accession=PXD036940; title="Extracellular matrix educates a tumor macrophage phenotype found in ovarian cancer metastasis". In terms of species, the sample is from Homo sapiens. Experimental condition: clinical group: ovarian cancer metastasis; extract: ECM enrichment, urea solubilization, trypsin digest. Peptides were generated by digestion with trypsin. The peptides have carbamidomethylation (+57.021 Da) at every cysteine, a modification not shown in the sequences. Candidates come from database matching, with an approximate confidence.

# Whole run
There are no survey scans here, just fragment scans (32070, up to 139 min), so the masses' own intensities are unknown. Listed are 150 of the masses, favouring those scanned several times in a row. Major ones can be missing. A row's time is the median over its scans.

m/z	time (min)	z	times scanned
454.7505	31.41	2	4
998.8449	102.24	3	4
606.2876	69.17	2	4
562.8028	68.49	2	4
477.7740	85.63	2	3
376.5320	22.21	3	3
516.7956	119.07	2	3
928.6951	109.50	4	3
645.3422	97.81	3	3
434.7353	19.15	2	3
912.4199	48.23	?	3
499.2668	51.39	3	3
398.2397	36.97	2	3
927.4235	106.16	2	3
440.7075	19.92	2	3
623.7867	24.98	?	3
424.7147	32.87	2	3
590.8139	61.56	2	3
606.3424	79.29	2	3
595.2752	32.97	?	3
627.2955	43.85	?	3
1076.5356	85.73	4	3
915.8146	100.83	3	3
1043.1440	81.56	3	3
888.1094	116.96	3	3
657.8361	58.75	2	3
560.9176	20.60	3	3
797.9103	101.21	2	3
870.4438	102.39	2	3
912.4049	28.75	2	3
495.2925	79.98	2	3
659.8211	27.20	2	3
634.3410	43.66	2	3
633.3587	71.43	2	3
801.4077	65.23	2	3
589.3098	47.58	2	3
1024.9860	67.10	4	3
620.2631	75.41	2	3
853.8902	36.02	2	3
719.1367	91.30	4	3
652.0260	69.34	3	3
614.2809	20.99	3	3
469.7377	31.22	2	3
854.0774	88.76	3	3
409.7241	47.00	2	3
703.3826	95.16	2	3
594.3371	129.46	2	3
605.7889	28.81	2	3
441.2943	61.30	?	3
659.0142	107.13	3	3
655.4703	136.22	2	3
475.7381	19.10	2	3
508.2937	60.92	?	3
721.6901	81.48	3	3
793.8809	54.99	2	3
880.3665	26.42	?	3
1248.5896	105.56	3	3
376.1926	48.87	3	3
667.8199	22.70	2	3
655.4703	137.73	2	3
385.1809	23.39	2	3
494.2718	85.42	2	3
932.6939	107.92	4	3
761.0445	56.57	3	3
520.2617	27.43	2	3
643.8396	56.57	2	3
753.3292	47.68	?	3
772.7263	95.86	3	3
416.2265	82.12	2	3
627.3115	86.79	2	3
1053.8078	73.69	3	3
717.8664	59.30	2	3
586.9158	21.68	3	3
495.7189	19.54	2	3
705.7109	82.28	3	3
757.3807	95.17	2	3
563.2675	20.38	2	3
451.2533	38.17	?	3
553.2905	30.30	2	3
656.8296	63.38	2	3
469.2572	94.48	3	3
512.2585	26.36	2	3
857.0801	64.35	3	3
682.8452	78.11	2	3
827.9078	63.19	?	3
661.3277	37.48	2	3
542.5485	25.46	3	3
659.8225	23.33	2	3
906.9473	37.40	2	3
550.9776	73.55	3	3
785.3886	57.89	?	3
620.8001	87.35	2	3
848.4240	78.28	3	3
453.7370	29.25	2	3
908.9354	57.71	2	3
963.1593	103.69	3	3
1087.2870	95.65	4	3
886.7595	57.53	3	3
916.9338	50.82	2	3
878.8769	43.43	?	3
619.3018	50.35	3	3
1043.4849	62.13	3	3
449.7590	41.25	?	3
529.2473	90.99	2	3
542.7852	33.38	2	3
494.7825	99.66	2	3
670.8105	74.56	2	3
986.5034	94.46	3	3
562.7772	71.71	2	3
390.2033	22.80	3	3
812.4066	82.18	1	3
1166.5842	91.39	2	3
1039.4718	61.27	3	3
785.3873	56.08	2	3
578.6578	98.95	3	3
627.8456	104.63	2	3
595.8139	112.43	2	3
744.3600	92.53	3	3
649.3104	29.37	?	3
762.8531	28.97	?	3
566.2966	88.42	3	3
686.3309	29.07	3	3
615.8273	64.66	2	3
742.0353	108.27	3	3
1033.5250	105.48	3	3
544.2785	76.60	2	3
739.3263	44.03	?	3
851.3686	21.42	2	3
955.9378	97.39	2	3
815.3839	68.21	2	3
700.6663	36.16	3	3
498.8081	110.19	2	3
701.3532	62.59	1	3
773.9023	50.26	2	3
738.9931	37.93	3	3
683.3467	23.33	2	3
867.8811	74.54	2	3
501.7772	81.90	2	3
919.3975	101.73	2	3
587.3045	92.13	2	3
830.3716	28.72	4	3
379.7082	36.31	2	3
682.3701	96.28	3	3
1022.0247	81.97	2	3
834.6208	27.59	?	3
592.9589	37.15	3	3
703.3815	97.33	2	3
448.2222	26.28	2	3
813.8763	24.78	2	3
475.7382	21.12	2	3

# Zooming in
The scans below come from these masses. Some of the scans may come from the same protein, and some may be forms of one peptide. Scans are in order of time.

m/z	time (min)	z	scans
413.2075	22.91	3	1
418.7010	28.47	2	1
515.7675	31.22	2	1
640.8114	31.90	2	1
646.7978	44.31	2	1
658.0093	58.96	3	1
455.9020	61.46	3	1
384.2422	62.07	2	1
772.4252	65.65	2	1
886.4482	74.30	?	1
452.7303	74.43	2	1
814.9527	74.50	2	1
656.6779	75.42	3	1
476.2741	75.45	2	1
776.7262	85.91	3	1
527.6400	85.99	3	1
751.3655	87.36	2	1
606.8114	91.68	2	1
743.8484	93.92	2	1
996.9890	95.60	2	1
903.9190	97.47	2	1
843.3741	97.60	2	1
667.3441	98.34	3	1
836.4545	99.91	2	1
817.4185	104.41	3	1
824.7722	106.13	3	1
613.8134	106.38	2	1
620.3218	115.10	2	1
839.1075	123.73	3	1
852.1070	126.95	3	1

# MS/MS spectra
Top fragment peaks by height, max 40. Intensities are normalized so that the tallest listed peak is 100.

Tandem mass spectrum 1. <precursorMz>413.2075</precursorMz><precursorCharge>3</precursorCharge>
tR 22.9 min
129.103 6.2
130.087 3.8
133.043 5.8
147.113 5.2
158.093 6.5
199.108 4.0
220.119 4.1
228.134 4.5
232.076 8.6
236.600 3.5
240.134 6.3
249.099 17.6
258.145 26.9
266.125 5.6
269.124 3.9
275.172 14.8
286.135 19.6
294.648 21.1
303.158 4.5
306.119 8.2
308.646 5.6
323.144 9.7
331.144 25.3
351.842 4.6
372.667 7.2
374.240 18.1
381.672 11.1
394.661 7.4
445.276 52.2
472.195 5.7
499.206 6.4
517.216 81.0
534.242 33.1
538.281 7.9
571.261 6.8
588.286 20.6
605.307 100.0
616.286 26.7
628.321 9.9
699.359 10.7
Ranked matches:
* QHGPNVCAVQK: 99%
Peak assignments: 147.11: y1, 275.17: y2, 374.24: y3, 445.28: y4, 605.31: y5, 303.16: y5 2+, 266.13: b2, 323.14: b3, 534.24: b5, 129.10: y1-H2O, 130.09: y1-NH3, 258.15: y2-NH3, 588.29: y5-NH3, 294.65: y5-NH3 2+, 249.10: b2-NH3, 306.12: b3-NH3, 517.22: b5-NH3, 616.29: b6-NH3, 308.65: b6-NH3 2+, 228.13: internal VQ, 232.08: internal CA, 269.12: internal GPN, 331.14: internal VCA, 133.04: immonium C(cam)

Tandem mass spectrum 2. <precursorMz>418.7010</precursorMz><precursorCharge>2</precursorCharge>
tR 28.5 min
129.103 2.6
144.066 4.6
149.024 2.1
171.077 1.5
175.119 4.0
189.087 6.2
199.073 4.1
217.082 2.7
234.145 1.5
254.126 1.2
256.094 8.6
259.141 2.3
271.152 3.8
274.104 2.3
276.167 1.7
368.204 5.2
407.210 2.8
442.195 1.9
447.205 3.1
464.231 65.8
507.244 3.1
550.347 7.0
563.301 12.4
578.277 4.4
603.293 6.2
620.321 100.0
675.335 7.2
Ranked matches:
* DTGVGMTR: 99%
Peak assignments: 175.12: y1, 276.17: y2, 407.21: y3, 464.23: y4, 563.30: y5, 620.32: y6, 217.08: b2, 274.10: b3, 259.14: y2-NH3, 447.21: y4-NH3, 603.29: y6-NH3, 199.07: b2-H2O, 256.09: b3-H2O, 189.09: a2

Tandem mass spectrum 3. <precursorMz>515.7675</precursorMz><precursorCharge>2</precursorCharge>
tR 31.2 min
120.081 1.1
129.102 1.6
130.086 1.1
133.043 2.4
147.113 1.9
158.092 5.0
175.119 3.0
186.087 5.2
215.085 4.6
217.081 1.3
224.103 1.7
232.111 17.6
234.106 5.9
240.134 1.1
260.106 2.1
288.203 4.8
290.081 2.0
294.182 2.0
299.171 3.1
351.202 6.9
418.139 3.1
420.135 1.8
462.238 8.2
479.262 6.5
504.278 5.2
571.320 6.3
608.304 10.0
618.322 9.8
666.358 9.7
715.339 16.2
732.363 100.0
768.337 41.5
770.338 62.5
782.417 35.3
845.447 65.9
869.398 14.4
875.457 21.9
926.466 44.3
Ranked matches:
* NAINNSEIR: 99%
Peak assignments: 175.12: y1, 288.20: y2, 504.28: y4, 618.32: y5, 732.36: y6, 845.45: y7, 186.09: b2, 299.17: b3, 715.34: y6-NH3, 158.09: a2, 217.08: internal SE

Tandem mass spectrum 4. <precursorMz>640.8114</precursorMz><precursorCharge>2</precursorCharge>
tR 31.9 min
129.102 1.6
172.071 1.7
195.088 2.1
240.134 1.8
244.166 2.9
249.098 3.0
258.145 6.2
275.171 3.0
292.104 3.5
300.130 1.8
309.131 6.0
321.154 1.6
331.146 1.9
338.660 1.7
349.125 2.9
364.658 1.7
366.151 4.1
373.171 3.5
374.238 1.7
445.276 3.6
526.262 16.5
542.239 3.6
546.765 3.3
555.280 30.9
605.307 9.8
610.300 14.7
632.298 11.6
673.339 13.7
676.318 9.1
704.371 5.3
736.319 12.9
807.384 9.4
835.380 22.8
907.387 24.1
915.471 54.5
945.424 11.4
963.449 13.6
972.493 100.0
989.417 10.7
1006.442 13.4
Compared with scan 1, the neutral mass is about 43.01 Da heavier. The peaks in common include scan 1's y2, y3, y4 and y5. Moved by the same mass: that scan's b2 to 309.13, b3 to 366.15.
Ranked matches:
* [Carbamyl]-QHGPNVCAVQK: 85%
Peak assignments: 275.17: y2, 374.24: y3, 445.28: y4, 605.31: y5, 704.37: y6, 915.47: y8, 972.49: y9, 555.28: y10 2+, 172.07: b1, 309.13: b2, 366.15: b3, 676.32: b6, 338.66: b6 2+, 907.39: b8, 1006.44: b9, 129.10: y1-H2O, 258.15: y2-NH3, 546.77: y10-NH3 2+, 292.10: b2-NH3, 349.13: b3-NH3, 989.42: b9-NH3, 632.30: prec-NH3 2+, 195.09: internal HG, 331.15: internal VCA, 542.24: internal PNVCA

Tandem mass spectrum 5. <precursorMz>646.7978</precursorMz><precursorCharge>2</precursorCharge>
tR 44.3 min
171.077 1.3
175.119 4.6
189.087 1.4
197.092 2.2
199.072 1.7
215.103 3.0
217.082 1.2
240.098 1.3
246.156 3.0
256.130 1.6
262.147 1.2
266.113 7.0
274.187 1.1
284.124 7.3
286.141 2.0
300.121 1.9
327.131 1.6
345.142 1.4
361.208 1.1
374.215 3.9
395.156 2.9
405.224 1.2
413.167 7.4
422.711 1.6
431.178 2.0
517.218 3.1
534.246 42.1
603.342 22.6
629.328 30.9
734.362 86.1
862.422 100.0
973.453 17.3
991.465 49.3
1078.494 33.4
Ranked matches:
* [Acetyl]-ATSEQSICQAR: 99%
Peak assignments: 175.12: y1, 246.16: y2, 374.22: y3, 534.25: y4, 734.36: y6, 862.42: y7, 991.47: y8, 1078.49: y9, 215.10: b2, 431.18: b4, 517.22: y4-NH3, 422.71: y7-H2O 2+, 973.45: y8-H2O, 197.09: b2-H2O, 284.12: b3-H2O, 413.17: b4-H2O, 171.08: internal TS-H2O, 189.09: internal TS, 199.07: internal SE-H2O, 217.08: internal SE, 327.13: internal SEQ-H2O, 345.14: internal SEQ

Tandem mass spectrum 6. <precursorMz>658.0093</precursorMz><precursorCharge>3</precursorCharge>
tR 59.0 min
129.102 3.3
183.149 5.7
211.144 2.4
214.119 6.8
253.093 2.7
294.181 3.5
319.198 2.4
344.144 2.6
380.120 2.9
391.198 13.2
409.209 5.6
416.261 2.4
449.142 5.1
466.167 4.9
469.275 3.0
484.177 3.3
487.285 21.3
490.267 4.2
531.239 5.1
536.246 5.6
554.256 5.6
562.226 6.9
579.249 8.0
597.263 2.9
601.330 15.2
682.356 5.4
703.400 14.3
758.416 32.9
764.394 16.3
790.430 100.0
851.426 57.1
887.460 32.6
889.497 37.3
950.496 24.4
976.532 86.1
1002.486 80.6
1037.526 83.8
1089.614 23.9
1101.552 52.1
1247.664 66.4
Ranked matches:
* [Carbamyl]-HDTSLKPISVSYNPATAK: 60%
Peak assignments: 319.20: y3, 487.29: y5, 601.33: y6, 764.39: y7, 851.43: y8, 950.50: y9, 1037.53: y10, 1247.66: y12, 484.18: b4, 597.26: b5, 129.10: y1-H2O, 469.28: y5-H2O, 466.17: b4-H2O, 579.25: b5-H2O

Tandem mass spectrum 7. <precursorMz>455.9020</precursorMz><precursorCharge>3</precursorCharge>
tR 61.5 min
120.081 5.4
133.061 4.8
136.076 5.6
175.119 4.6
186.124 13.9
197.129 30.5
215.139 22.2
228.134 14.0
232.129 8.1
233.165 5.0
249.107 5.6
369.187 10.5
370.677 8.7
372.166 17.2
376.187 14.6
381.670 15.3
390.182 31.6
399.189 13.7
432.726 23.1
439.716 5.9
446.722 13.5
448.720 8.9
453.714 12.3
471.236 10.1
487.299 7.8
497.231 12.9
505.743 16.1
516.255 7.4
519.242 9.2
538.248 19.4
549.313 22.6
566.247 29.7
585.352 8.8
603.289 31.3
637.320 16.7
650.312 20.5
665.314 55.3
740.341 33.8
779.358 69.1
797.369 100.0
Ranked matches:
* EIINVGHSFHVN: 99%
Peak assignments: 133.06: y1, 232.13: y2, 369.19: y3, 516.26: y4, 603.29: y5, 740.34: y6, 370.68: y6 2+, 797.37: y7, 399.19: y7 2+, 448.72: y8 2+, 505.74: y9 2+, 779.36: y7-H2O, 390.18: y7-H2O 2+, 439.72: y8-H2O 2+, 497.23: y9-NH3 2+, 215.14: a2, 228.13: internal IN, 372.17: internal HSF, 471.24: internal SFHV, 120.08: immonium F

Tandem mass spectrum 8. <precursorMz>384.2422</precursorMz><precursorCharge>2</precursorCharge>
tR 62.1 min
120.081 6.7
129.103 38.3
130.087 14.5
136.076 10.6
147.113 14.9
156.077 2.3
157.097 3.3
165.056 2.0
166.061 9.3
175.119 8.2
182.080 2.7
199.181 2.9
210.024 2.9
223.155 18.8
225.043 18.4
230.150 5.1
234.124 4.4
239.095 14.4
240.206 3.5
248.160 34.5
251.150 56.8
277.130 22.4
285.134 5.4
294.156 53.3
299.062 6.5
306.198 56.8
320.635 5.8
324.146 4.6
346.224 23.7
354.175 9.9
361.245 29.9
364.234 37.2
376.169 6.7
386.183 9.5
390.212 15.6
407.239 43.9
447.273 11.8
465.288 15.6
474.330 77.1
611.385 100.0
Ranked matches:
* GVHILTK: 65%
* GVIHLTK: 5%
Peak assignments (top candidate): 147.11: y1, 248.16: y2, 361.25: y3, 474.33: y4, 611.39: y5, 306.20: y5 2+, 157.10: b2, 294.16: b3, 407.24: b4, 130.09: y1-NH3, 230.15: y2-H2O, 129.10: a2, 223.16: internal HI-CO, 251.15: internal HI, 364.23: internal HIL

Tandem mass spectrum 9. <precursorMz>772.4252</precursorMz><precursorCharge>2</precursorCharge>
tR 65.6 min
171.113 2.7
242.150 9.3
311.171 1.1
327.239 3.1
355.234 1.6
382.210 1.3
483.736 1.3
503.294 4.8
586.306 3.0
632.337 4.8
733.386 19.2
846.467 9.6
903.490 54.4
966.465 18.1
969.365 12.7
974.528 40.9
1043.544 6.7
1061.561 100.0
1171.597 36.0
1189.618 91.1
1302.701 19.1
Ranked matches:
* VAAIQSAGLTETLNR: 99%
Peak assignments: 503.29: y4, 632.34: y5, 733.39: y6, 846.47: y7, 903.49: y8, 974.53: y9, 1061.56: y10, 1189.62: y11, 1302.70: y12, 171.11: b2, 242.15: b3, 355.23: b4, 1043.54: y10-H2O, 1171.60: y11-H2O, 586.31: y11-H2O 2+, 327.24: a4

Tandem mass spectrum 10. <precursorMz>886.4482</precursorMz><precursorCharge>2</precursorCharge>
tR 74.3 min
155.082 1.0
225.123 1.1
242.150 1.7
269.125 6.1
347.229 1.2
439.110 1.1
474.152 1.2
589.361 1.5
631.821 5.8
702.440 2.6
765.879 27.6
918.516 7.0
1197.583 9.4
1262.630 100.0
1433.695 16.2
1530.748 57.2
Ranked matches:
* IQPGNPSCTDLELSLK: 90%
Peak assignments: 347.23: y3, 589.36: y5, 702.44: y6, 918.52: y8, 1262.63: y11, 631.82: y11 2+, 1433.70: y13, 1530.75: y14, 765.88: y14 2+, 242.15: b2, 225.12: b2-NH3, 155.08: internal PG, 269.13: internal PGN

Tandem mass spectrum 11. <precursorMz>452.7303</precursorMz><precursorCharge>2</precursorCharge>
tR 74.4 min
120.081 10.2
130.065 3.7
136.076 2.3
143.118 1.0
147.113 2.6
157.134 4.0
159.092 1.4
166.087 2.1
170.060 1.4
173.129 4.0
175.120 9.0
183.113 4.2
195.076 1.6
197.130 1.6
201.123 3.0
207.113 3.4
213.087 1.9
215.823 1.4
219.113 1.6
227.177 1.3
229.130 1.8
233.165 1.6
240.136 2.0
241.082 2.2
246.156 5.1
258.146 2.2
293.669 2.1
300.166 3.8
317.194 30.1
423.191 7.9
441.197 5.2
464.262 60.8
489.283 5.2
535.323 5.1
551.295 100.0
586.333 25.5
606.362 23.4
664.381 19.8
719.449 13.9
Ranked matches:
* [Gln->pyro-Glu]-QELSFAAR: 99%
Peak assignments: 175.12: y1, 246.16: y2, 317.19: y3, 464.26: y4, 551.30: y5, 664.38: y6, 241.08: b2, 441.20: b4, 229.13: y2-NH3, 300.17: y3-NH3, 423.19: b4-H2O, 213.09: a2, 173.13: internal LS-CO, 183.11: internal LS-H2O, 201.12: internal LS, 219.11: internal FA, 120.08: immonium F

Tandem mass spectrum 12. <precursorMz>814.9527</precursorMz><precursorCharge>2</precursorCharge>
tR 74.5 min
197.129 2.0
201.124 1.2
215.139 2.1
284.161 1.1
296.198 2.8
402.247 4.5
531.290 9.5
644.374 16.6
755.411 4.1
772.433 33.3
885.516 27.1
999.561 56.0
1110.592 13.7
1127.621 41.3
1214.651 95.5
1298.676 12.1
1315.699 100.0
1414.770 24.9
Ranked matches:
* LTVTSQNLQLENLR: 99%
Peak assignments: 402.25: y3, 531.29: y4, 644.37: y5, 772.43: y6, 885.52: y7, 999.56: y8, 1127.62: y9, 1214.65: y10, 1315.70: y11, 1414.77: y12, 215.14: b2, 755.41: y6-NH3, 1110.59: y9-NH3, 1298.68: y11-NH3, 197.13: b2-H2O, 296.20: b3-H2O, 201.12: internal TV

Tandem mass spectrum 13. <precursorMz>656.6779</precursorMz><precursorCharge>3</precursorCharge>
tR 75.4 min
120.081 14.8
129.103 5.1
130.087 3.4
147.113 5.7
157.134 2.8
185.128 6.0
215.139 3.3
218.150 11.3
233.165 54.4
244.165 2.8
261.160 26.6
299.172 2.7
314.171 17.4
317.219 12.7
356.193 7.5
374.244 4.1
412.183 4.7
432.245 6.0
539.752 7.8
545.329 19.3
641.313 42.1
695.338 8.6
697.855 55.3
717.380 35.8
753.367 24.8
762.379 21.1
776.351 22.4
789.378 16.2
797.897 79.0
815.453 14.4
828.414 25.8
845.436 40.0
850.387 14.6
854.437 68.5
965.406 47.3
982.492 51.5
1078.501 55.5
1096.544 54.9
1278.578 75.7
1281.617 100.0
Ranked matches:
* FIIAEIGQNHQGDLDVAK: 99%
Peak assignments: 147.11: y1, 218.15: y2, 317.22: y3, 432.25: y4, 545.33: y5, 717.38: y7, 845.44: y8, 982.49: y9, 1096.54: y10, 1281.62: y12, 641.31: y12 2+, 697.86: y13 2+, 762.38: y14 2+, 797.90: y15 2+, 854.44: y16 2+, 261.16: b2, 374.24: b3, 129.10: y1-H2O, 130.09: y1-NH3, 828.41: y8-NH3, 753.37: y14-H2O 2+, 789.38: y15-NH3 2+, 233.17: a2, 157.13: internal IA-CO, 185.13: internal IA, 299.17: internal IGQ, 314.17: internal IAE, 120.08: immonium F

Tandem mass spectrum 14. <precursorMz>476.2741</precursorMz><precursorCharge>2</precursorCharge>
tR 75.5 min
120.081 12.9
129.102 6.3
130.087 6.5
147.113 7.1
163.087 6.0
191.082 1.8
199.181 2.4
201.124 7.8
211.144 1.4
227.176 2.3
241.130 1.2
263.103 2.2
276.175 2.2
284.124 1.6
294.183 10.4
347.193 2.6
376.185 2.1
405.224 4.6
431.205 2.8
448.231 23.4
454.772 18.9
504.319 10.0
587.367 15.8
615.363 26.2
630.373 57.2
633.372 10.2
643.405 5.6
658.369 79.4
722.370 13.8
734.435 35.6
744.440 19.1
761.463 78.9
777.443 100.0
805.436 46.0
Ranked matches:
* [Carbamyl]-FTRPLFK: 85%
Peak assignments: 147.11: y1, 294.18: y2, 504.32: y4, 761.46: y6, 191.08: b1, 448.23: b3, 658.37: b5, 805.44: b6, 129.10: y1-H2O, 130.09: y1-NH3, 744.44: y6-NH3, 431.21: b3-NH3, 163.09: a1, 630.37: a5, 777.44: a6, 211.14: internal PL, 120.08: immonium F

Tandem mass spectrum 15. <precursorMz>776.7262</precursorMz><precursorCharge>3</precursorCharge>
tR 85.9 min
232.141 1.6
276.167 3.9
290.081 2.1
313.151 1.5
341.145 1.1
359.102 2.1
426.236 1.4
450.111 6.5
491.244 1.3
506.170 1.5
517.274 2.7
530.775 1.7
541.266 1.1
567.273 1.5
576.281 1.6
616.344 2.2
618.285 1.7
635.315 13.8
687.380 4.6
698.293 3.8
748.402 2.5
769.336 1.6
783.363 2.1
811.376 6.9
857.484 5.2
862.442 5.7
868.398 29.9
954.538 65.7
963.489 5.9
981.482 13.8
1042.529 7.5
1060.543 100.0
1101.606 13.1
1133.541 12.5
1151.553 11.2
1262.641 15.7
Ranked matches:
* VVHCSDLGLTSVPTNIPFDTR: 99%
Peak assignments: 276.17: y2, 635.32: y5, 748.40: y6, 862.44: y7, 963.49: y8, 1060.54: y9, 530.78: y9 2+, 698.29: b6, 811.38: b7, 868.40: b8, 981.48: b9, 491.24: b9 2+, 618.29: y5-NH3, 1042.53: y9-H2O, 1151.55: b11-H2O, 576.28: b11-H2O 2+, 313.15: internal PTN, 426.24: internal PTNI

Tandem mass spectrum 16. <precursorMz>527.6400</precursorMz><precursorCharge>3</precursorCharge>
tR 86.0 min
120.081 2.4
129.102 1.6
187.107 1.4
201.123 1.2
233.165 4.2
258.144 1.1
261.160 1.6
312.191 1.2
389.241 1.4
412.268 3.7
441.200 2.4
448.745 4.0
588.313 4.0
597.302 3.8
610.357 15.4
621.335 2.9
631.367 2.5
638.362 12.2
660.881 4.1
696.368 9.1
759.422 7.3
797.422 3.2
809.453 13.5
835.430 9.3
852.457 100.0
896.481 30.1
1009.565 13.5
Ranked matches:
* IFTPLLHQIELEK: 99%
Peak assignments: 389.24: y3, 631.37: y5, 759.42: y6, 896.48: y7, 448.75: y7 2+, 1009.57: y8, 610.36: y10 2+, 660.88: y11 2+, 261.16: b2, 129.10: y1-H2O, 258.14: y2-H2O, 233.17: a2, 312.19: internal TPL, 120.08: immonium F

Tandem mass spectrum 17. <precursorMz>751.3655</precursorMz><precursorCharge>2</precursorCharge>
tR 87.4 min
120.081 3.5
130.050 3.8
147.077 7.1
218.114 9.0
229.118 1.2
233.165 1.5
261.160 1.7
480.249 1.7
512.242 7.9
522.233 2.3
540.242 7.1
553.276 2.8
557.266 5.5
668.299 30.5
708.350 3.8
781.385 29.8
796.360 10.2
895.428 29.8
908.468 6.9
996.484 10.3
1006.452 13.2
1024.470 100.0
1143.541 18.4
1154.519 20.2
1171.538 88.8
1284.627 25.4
Ranked matches:
* DLSSHQLNEFLAQ: 99%
Peak assignments: 147.08: y1, 218.11: y2, 229.12: b2, 540.24: b5, 668.30: b6, 781.39: b7, 895.43: b8, 1024.47: b9, 1171.54: b10, 1284.63: b11, 130.05: y1-NH3, 522.23: b5-H2O, 1006.45: b9-H2O, 1154.52: b10-NH3, 1143.54: a10, 233.17: internal FL-CO, 261.16: internal FL, 120.08: immonium F

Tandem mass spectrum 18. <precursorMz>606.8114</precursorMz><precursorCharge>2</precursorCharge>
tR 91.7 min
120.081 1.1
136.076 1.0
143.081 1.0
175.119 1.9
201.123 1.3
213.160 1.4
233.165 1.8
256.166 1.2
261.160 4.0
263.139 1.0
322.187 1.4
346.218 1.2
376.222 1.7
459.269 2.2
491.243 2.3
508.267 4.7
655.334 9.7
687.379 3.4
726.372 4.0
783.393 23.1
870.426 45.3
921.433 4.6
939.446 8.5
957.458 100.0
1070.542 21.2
Ranked matches:
* AALSSGAFWFR: 99%
Peak assignments: 175.12: y1, 322.19: y2, 508.27: y3, 655.33: y4, 726.37: y5, 783.39: y6, 870.43: y7, 957.46: y8, 1070.54: y9, 143.08: b2, 256.17: b3, 491.24: y3-NH3, 939.45: y8-H2O, 201.12: internal LS, 120.08: immonium F

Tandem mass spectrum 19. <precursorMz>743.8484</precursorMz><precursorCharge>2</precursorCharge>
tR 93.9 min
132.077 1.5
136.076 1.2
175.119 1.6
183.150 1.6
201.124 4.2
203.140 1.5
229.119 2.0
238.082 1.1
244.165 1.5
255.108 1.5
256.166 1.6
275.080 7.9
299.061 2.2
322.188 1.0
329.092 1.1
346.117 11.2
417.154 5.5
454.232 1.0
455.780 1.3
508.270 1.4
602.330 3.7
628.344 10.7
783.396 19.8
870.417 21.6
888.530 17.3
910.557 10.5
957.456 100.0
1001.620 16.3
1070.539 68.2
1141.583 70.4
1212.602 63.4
Against scan 18, the neutral mass is about 274.07 Da heavier. Recurring here: that scan's y1, y2, y3, y6, y7, y8 and y9. Moved by the same mass: scan 18's b2 to 417.15 (b4 here).
Ranked matches:
* NCAALSSGAFWFR: 99%
Peak assignments: 175.12: y1, 322.19: y2, 508.27: y3, 783.40: y6, 870.42: y7, 957.46: y8, 1070.54: y9, 1141.58: y10, 1212.60: y11, 275.08: b2, 346.12: b3, 417.15: b4, 329.09: b3-NH3, 201.12: internal LS, 256.17: internal AAL

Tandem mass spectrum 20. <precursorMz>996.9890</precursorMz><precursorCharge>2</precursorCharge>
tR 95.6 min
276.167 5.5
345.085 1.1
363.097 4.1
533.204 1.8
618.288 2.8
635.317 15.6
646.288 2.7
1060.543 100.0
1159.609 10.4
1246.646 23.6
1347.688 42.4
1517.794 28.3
Compared with scan 15, this peptide measures about 335.19 Da lighter. Shared peaks include scan 15's y2, y5 and y9. Moved by the same mass: that scan's b6 to 363.10 (b3 here), b8 to 533.20 (b5 here), b9 to 646.29 (b6 here).
Ranked matches:
* CSDLGLTSVPTNIPFDTR: 99%
Peak assignments: 276.17: y2, 635.32: y5, 1060.54: y9, 1159.61: y10, 1246.65: y11, 1347.69: y12, 1517.79: y14, 363.10: b3, 533.20: b5, 646.29: b6, 618.29: y5-NH3, 345.09: b3-H2O

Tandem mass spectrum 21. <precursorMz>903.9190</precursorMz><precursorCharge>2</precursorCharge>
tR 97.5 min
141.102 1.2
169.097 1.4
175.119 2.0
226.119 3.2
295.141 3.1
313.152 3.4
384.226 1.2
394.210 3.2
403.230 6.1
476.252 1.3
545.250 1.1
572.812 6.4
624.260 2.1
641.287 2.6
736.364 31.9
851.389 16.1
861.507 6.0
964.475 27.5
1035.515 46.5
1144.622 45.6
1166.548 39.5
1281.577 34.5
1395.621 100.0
Ranked matches:
* PAGSVNDMALDAFDLDR: 99%
Peak assignments: 175.12: y1, 403.23: y3, 736.36: y6, 851.39: y7, 964.48: y8, 1035.52: y9, 1166.55: y10, 1281.58: y11, 1395.62: y12, 169.10: b2, 226.12: b3, 313.15: b4, 641.29: b7, 295.14: b4-H2O, 394.21: b5-H2O, 624.26: b7-NH3, 141.10: a2

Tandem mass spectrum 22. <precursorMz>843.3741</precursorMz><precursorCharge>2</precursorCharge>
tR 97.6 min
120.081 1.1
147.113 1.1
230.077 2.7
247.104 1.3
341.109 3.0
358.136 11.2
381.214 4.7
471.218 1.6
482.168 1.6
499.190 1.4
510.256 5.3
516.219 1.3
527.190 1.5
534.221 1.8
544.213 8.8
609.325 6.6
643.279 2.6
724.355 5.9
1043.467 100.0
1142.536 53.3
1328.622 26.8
Ranked matches:
* DNQWVGFDDVESFK: 99%
Peak assignments: 147.11: y1, 381.21: y3, 510.26: y4, 609.33: y5, 724.36: y6, 1043.47: y9, 1142.54: y10, 1328.62: y11, 230.08: b2, 358.14: b3, 544.21: b4, 643.28: b5, 341.11: b3-NH3, 527.19: b4-NH3, 516.22: a4, 120.08: immonium F

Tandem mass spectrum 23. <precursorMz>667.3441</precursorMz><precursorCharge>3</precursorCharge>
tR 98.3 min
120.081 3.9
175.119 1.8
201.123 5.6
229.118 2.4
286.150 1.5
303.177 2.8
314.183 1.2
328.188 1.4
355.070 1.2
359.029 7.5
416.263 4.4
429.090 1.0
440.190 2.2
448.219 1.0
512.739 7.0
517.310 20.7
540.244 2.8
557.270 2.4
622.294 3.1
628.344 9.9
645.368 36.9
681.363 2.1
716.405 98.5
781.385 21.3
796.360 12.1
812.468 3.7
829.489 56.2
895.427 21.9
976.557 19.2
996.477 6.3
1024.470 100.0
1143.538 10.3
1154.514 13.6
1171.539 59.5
Against scan 17, this peptide measures about 498.29 Da heavier. Recurring here: scan 17's b2, b5, b7, b8, b9 and b10. Moved by the same mass: that scan's y1 to 645.37 (y5 here), y2 to 716.41 (y6 here).
Ranked matches:
* DLSSHQLNEFLAQTLQR: 99%
Peak assignments: 175.12: y1, 303.18: y2, 416.26: y3, 517.31: y4, 645.37: y5, 716.41: y6, 829.49: y7, 976.56: y8, 229.12: b2, 540.24: b5, 781.39: b7, 895.43: b8, 448.22: b8 2+, 1024.47: b9, 512.74: b9 2+, 1171.54: b10, 286.15: y2-NH3, 628.34: y5-NH3, 314.18: y5-H2O 2+, 812.47: y7-NH3, 1154.51: b10-NH3, 201.12: a2, 996.48: a9, 1143.54: a10, 440.19: internal SSHQ, 120.08: immonium F

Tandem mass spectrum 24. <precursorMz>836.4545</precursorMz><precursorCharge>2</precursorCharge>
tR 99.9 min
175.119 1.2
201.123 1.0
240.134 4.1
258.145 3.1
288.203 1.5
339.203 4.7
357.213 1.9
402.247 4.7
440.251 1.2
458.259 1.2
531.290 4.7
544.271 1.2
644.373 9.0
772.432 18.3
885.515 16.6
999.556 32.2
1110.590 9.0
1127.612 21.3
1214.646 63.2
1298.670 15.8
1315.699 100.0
Against scan 12, this peptide measures about 43.00 Da heavier. Recurring here: scan 12's y4, y5, y6, y7, y8, y9, y10 and y11. Moved by the same mass: scan 12's b2 to 258.15.
Ranked matches:
* [Carbamyl]-LTVTSQNLQLENLR: 85%
Peak assignments: 175.12: y1, 288.20: y2, 402.25: y3, 531.29: y4, 644.37: y5, 772.43: y6, 885.52: y7, 999.56: y8, 1127.61: y9, 1214.65: y10, 1315.70: y11, 258.15: b2, 357.21: b3, 458.26: b4, 1110.59: y9-NH3, 1298.67: y11-NH3, 240.13: b2-H2O, 339.20: b3-H2O, 440.25: b4-H2O, 201.12: internal TV

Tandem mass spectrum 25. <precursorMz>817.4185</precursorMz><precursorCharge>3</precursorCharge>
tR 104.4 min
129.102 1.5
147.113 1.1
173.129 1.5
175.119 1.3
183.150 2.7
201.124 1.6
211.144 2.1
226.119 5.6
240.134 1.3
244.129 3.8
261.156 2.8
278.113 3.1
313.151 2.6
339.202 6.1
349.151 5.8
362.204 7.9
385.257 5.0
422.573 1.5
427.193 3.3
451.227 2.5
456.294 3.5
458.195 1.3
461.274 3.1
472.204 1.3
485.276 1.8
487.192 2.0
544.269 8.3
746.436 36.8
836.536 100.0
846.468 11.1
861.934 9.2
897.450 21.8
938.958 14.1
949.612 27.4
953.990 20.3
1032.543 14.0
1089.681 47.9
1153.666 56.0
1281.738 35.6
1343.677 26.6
Ranked matches:
* [Carbamyl]-SLSNVIAHEISHSWTGNLVTNK: 85%
Peak assignments: 147.11: y1, 261.16: y2, 362.20: y3, 461.27: y4, 846.47: y8, 1032.54: y9, 1343.68: y12, 861.93: y15 2+, 897.45: y16 2+, 953.99: y17 2+, 244.13: b2, 544.27: b5, 938.96: b17 2+, 129.10: y1-H2O, 226.12: b2-H2O, 313.15: b3-H2O, 427.19: b4-H2O, 451.23: internal IAHE

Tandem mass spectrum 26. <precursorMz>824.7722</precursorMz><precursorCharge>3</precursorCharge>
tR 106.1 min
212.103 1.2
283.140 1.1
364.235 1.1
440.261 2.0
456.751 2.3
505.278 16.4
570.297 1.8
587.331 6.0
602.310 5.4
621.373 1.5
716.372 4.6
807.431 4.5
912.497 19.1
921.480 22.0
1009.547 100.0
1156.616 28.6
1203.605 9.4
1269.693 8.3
Ranked matches:
* LHLSGIDANPNALFPPVEFPAPR: 99%
Peak assignments: 440.26: y4, 587.33: y5, 716.37: y6, 912.50: y8, 456.75: y8 2+, 1009.55: y9, 505.28: y9 2+, 1156.62: y10, 1269.69: y11, 364.24: b3, 621.37: b6, 807.43: b8, 921.48: b9, 1203.61: b12, 602.31: b12 2+, 212.10: internal NP, 283.14: internal ANP

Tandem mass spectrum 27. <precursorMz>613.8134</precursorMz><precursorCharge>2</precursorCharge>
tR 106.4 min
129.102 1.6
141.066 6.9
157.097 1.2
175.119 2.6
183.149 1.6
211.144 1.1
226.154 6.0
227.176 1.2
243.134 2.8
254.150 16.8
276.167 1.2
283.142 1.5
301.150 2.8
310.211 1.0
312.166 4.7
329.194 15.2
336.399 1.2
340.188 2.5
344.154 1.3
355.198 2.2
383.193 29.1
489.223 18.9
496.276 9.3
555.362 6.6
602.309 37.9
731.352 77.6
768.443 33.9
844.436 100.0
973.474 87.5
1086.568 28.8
Ranked matches:
* [Carbamyl]-PLELELCPGR: 80%
Peak assignments: 175.12: y1, 329.19: y3, 489.22: y4, 602.31: y5, 731.35: y6, 844.44: y7, 973.47: y8, 1086.57: y9, 141.07: b1, 254.15: b2, 383.19: b3, 496.28: b4, 312.17: y3-NH3, 226.15: a2, 355.20: a3, 243.13: internal LE

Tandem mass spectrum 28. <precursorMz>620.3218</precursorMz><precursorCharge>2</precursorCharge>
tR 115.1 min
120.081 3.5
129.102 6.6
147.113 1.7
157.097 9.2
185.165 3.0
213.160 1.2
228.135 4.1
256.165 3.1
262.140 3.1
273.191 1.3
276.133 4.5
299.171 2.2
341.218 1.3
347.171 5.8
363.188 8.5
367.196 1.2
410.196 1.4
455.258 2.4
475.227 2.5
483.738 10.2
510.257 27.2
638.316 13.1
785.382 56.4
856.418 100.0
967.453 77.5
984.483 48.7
Ranked matches:
* [Carbamyl]-LVQAFQFTDK: 85%
Peak assignments: 147.11: y1, 262.14: y2, 363.19: y3, 510.26: y4, 638.32: y5, 785.38: y6, 856.42: y7, 984.48: y8, 157.10: b1, 256.17: b2, 455.26: b4, 967.45: y8-NH3, 483.74: y8-H2O 2+, 367.20: b3-NH3, 129.10: a1, 228.14: internal VQ, 276.13: internal FQ, 299.17: internal VQA, 347.17: internal QAF, 475.23: internal QAFQ, 120.08: immonium F

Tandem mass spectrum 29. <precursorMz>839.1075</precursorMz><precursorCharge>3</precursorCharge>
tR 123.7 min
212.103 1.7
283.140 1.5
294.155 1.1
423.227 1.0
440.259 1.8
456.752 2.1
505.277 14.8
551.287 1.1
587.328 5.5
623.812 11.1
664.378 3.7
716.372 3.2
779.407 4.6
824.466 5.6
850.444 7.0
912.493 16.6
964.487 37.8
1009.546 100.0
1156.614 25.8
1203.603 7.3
Against scan 26, the neutral mass is about 43.01 Da heavier. The peaks in common include that scan's y4, y5, y6, y8, y8 2+, y9, y9 2+ and y10. Shifted by that mass, divided by the ion's charge: scan 26's b6 to 664.38, b8 to 850.44, b9 to 964.49, b12 2+ to 623.81.
Ranked matches:
* [Carbamyl]-LHLSGIDANPNALFPPVEFPAPR: 85%
Peak assignments: 440.26: y4, 587.33: y5, 716.37: y6, 912.49: y8, 456.75: y8 2+, 1009.55: y9, 505.28: y9 2+, 1156.61: y10, 294.16: b2, 551.29: b5, 664.38: b6, 779.41: b7, 850.44: b8, 964.49: b9, 623.81: b12 2+, 212.10: internal NP, 283.14: internal ANP

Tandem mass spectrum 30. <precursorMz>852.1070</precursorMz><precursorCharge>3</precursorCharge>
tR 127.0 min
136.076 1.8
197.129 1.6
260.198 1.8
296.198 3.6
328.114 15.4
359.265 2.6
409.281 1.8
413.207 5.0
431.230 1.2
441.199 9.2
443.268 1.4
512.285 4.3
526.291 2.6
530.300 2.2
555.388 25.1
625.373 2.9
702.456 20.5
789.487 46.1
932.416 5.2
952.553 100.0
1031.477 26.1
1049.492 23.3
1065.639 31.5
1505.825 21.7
Ranked matches:
* GVISDGNSYGVPDDLLYSFPVVIK: 90%
Peak assignments: 260.20: y2, 359.27: y3, 555.39: y5, 702.46: y6, 789.49: y7, 952.55: y8, 1065.64: y9, 1505.83: y13, 1049.49: b11, 932.42: b10-H2O, 1031.48: b11-H2O, 197.13: internal VP, 296.20: internal PVV, 328.11: internal PDD, 409.28: internal PVVI, 431.23: internal SFPV, 441.20: internal PDDL, 443.27: internal FPVV, 136.08: immonium Y

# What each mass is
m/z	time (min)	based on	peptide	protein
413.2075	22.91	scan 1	QHGPNVCAVQK	TGFBI
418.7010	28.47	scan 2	DTGVGMTR	HSP90B1
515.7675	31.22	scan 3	NAINNSEIR	LTA4H
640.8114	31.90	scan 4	[Carbamyl]-QHGPNVCAVQK	TGFBI
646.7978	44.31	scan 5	[Acetyl]-ATSEQSICQAR	EVL
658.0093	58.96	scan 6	[Carbamyl]-HDTSLKPISVSYNPATAK (uncertain)	CA1, if the peptide is right
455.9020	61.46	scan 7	EIINVGHSFHVN	CA1
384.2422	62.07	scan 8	GVHILTK (uncertain)	-
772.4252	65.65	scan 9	VAAIQSAGLTETLNR	TGFBI
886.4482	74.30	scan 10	IQPGNPSCTDLELSLK	AP1B1
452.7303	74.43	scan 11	[Gln->pyro-Glu]-QELSFAAR	FASN
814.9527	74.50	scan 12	LTVTSQNLQLENLR	CD74
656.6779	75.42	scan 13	FIIAEIGQNHQGDLDVAK	NANS
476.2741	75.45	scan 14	[Carbamyl]-FTRPLFK	LTA4H
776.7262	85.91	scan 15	VVHCSDLGLTSVPTNIPFDTR	ASPN
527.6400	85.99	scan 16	IFTPLLHQIELEK	G6PD
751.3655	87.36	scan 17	DLSSHQLNEFLAQ	LTA4H
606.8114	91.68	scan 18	AALSSGAFWFR	MFAP4
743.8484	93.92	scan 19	NCAALSSGAFWFR	MFAP4
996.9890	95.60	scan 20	CSDLGLTSVPTNIPFDTR	ASPN
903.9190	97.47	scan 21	PAGSVNDMALDAFDLDR	EVL (or a close relative)
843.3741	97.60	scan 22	DNQWVGFDDVESFK	CHIT1
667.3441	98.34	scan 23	DLSSHQLNEFLAQTLQR	LTA4H
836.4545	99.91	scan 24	[Carbamyl]-LTVTSQNLQLENLR	CD74
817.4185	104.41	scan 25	[Carbamyl]-SLSNVIAHEISHSWTGNLVTNK	LTA4H
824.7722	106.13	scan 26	LHLSGIDANPNALFPPVEFPAPR	FASN
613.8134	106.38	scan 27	[Carbamyl]-PLELELCPGR (uncertain)	NANS, if the peptide is right
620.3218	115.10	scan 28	[Carbamyl]-LVQAFQFTDK	PRDX1
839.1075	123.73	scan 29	[Carbamyl]-LHLSGIDANPNALFPPVEFPAPR	FASN
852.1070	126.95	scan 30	GVISDGNSYGVPDDLLYSFPVVIK	MDH1

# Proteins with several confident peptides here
- Scans 1, 4 and 9: 2 peptides of Transforming growth factor-beta-induced protein ig-h3 (TGFBI, Q15582). These scans cover residues 43-53 and 519-533 of its 683 residues.
- Scans 3, 14, 17, 23 and 25: 5 peptides of Leukotriene A-4 hydrolase (LTA4H, P09960). These scans cover residues 289-310, 494-510, 528-536 and 567-573 of its 611 residues.
- Scans 5 and 21: 2 peptides of Isoform 1 of Ena/VASP-like protein (EVL, Q9UI08-2). These scans cover residues 2-12 and 368-384 of its 418 residues. 1 of the peptides could also come from a close relative.
- Scans 11, 26 and 29: 2 peptides of Fatty acid synthase (FASN, P49327). These scans cover residues 803-825 and 2414-2421 of its 2511 residues.
- Scans 15 and 20: 2 peptides of Asporin (ASPN, Q9BXN1). These scans cover residues 85-105 of its 380 residues.
- Scans 18 and 19: 2 peptides of Microfibril-associated glycoprotein 4 (MFAP4, P55083). These scans cover residues 198-210 of its 255 residues.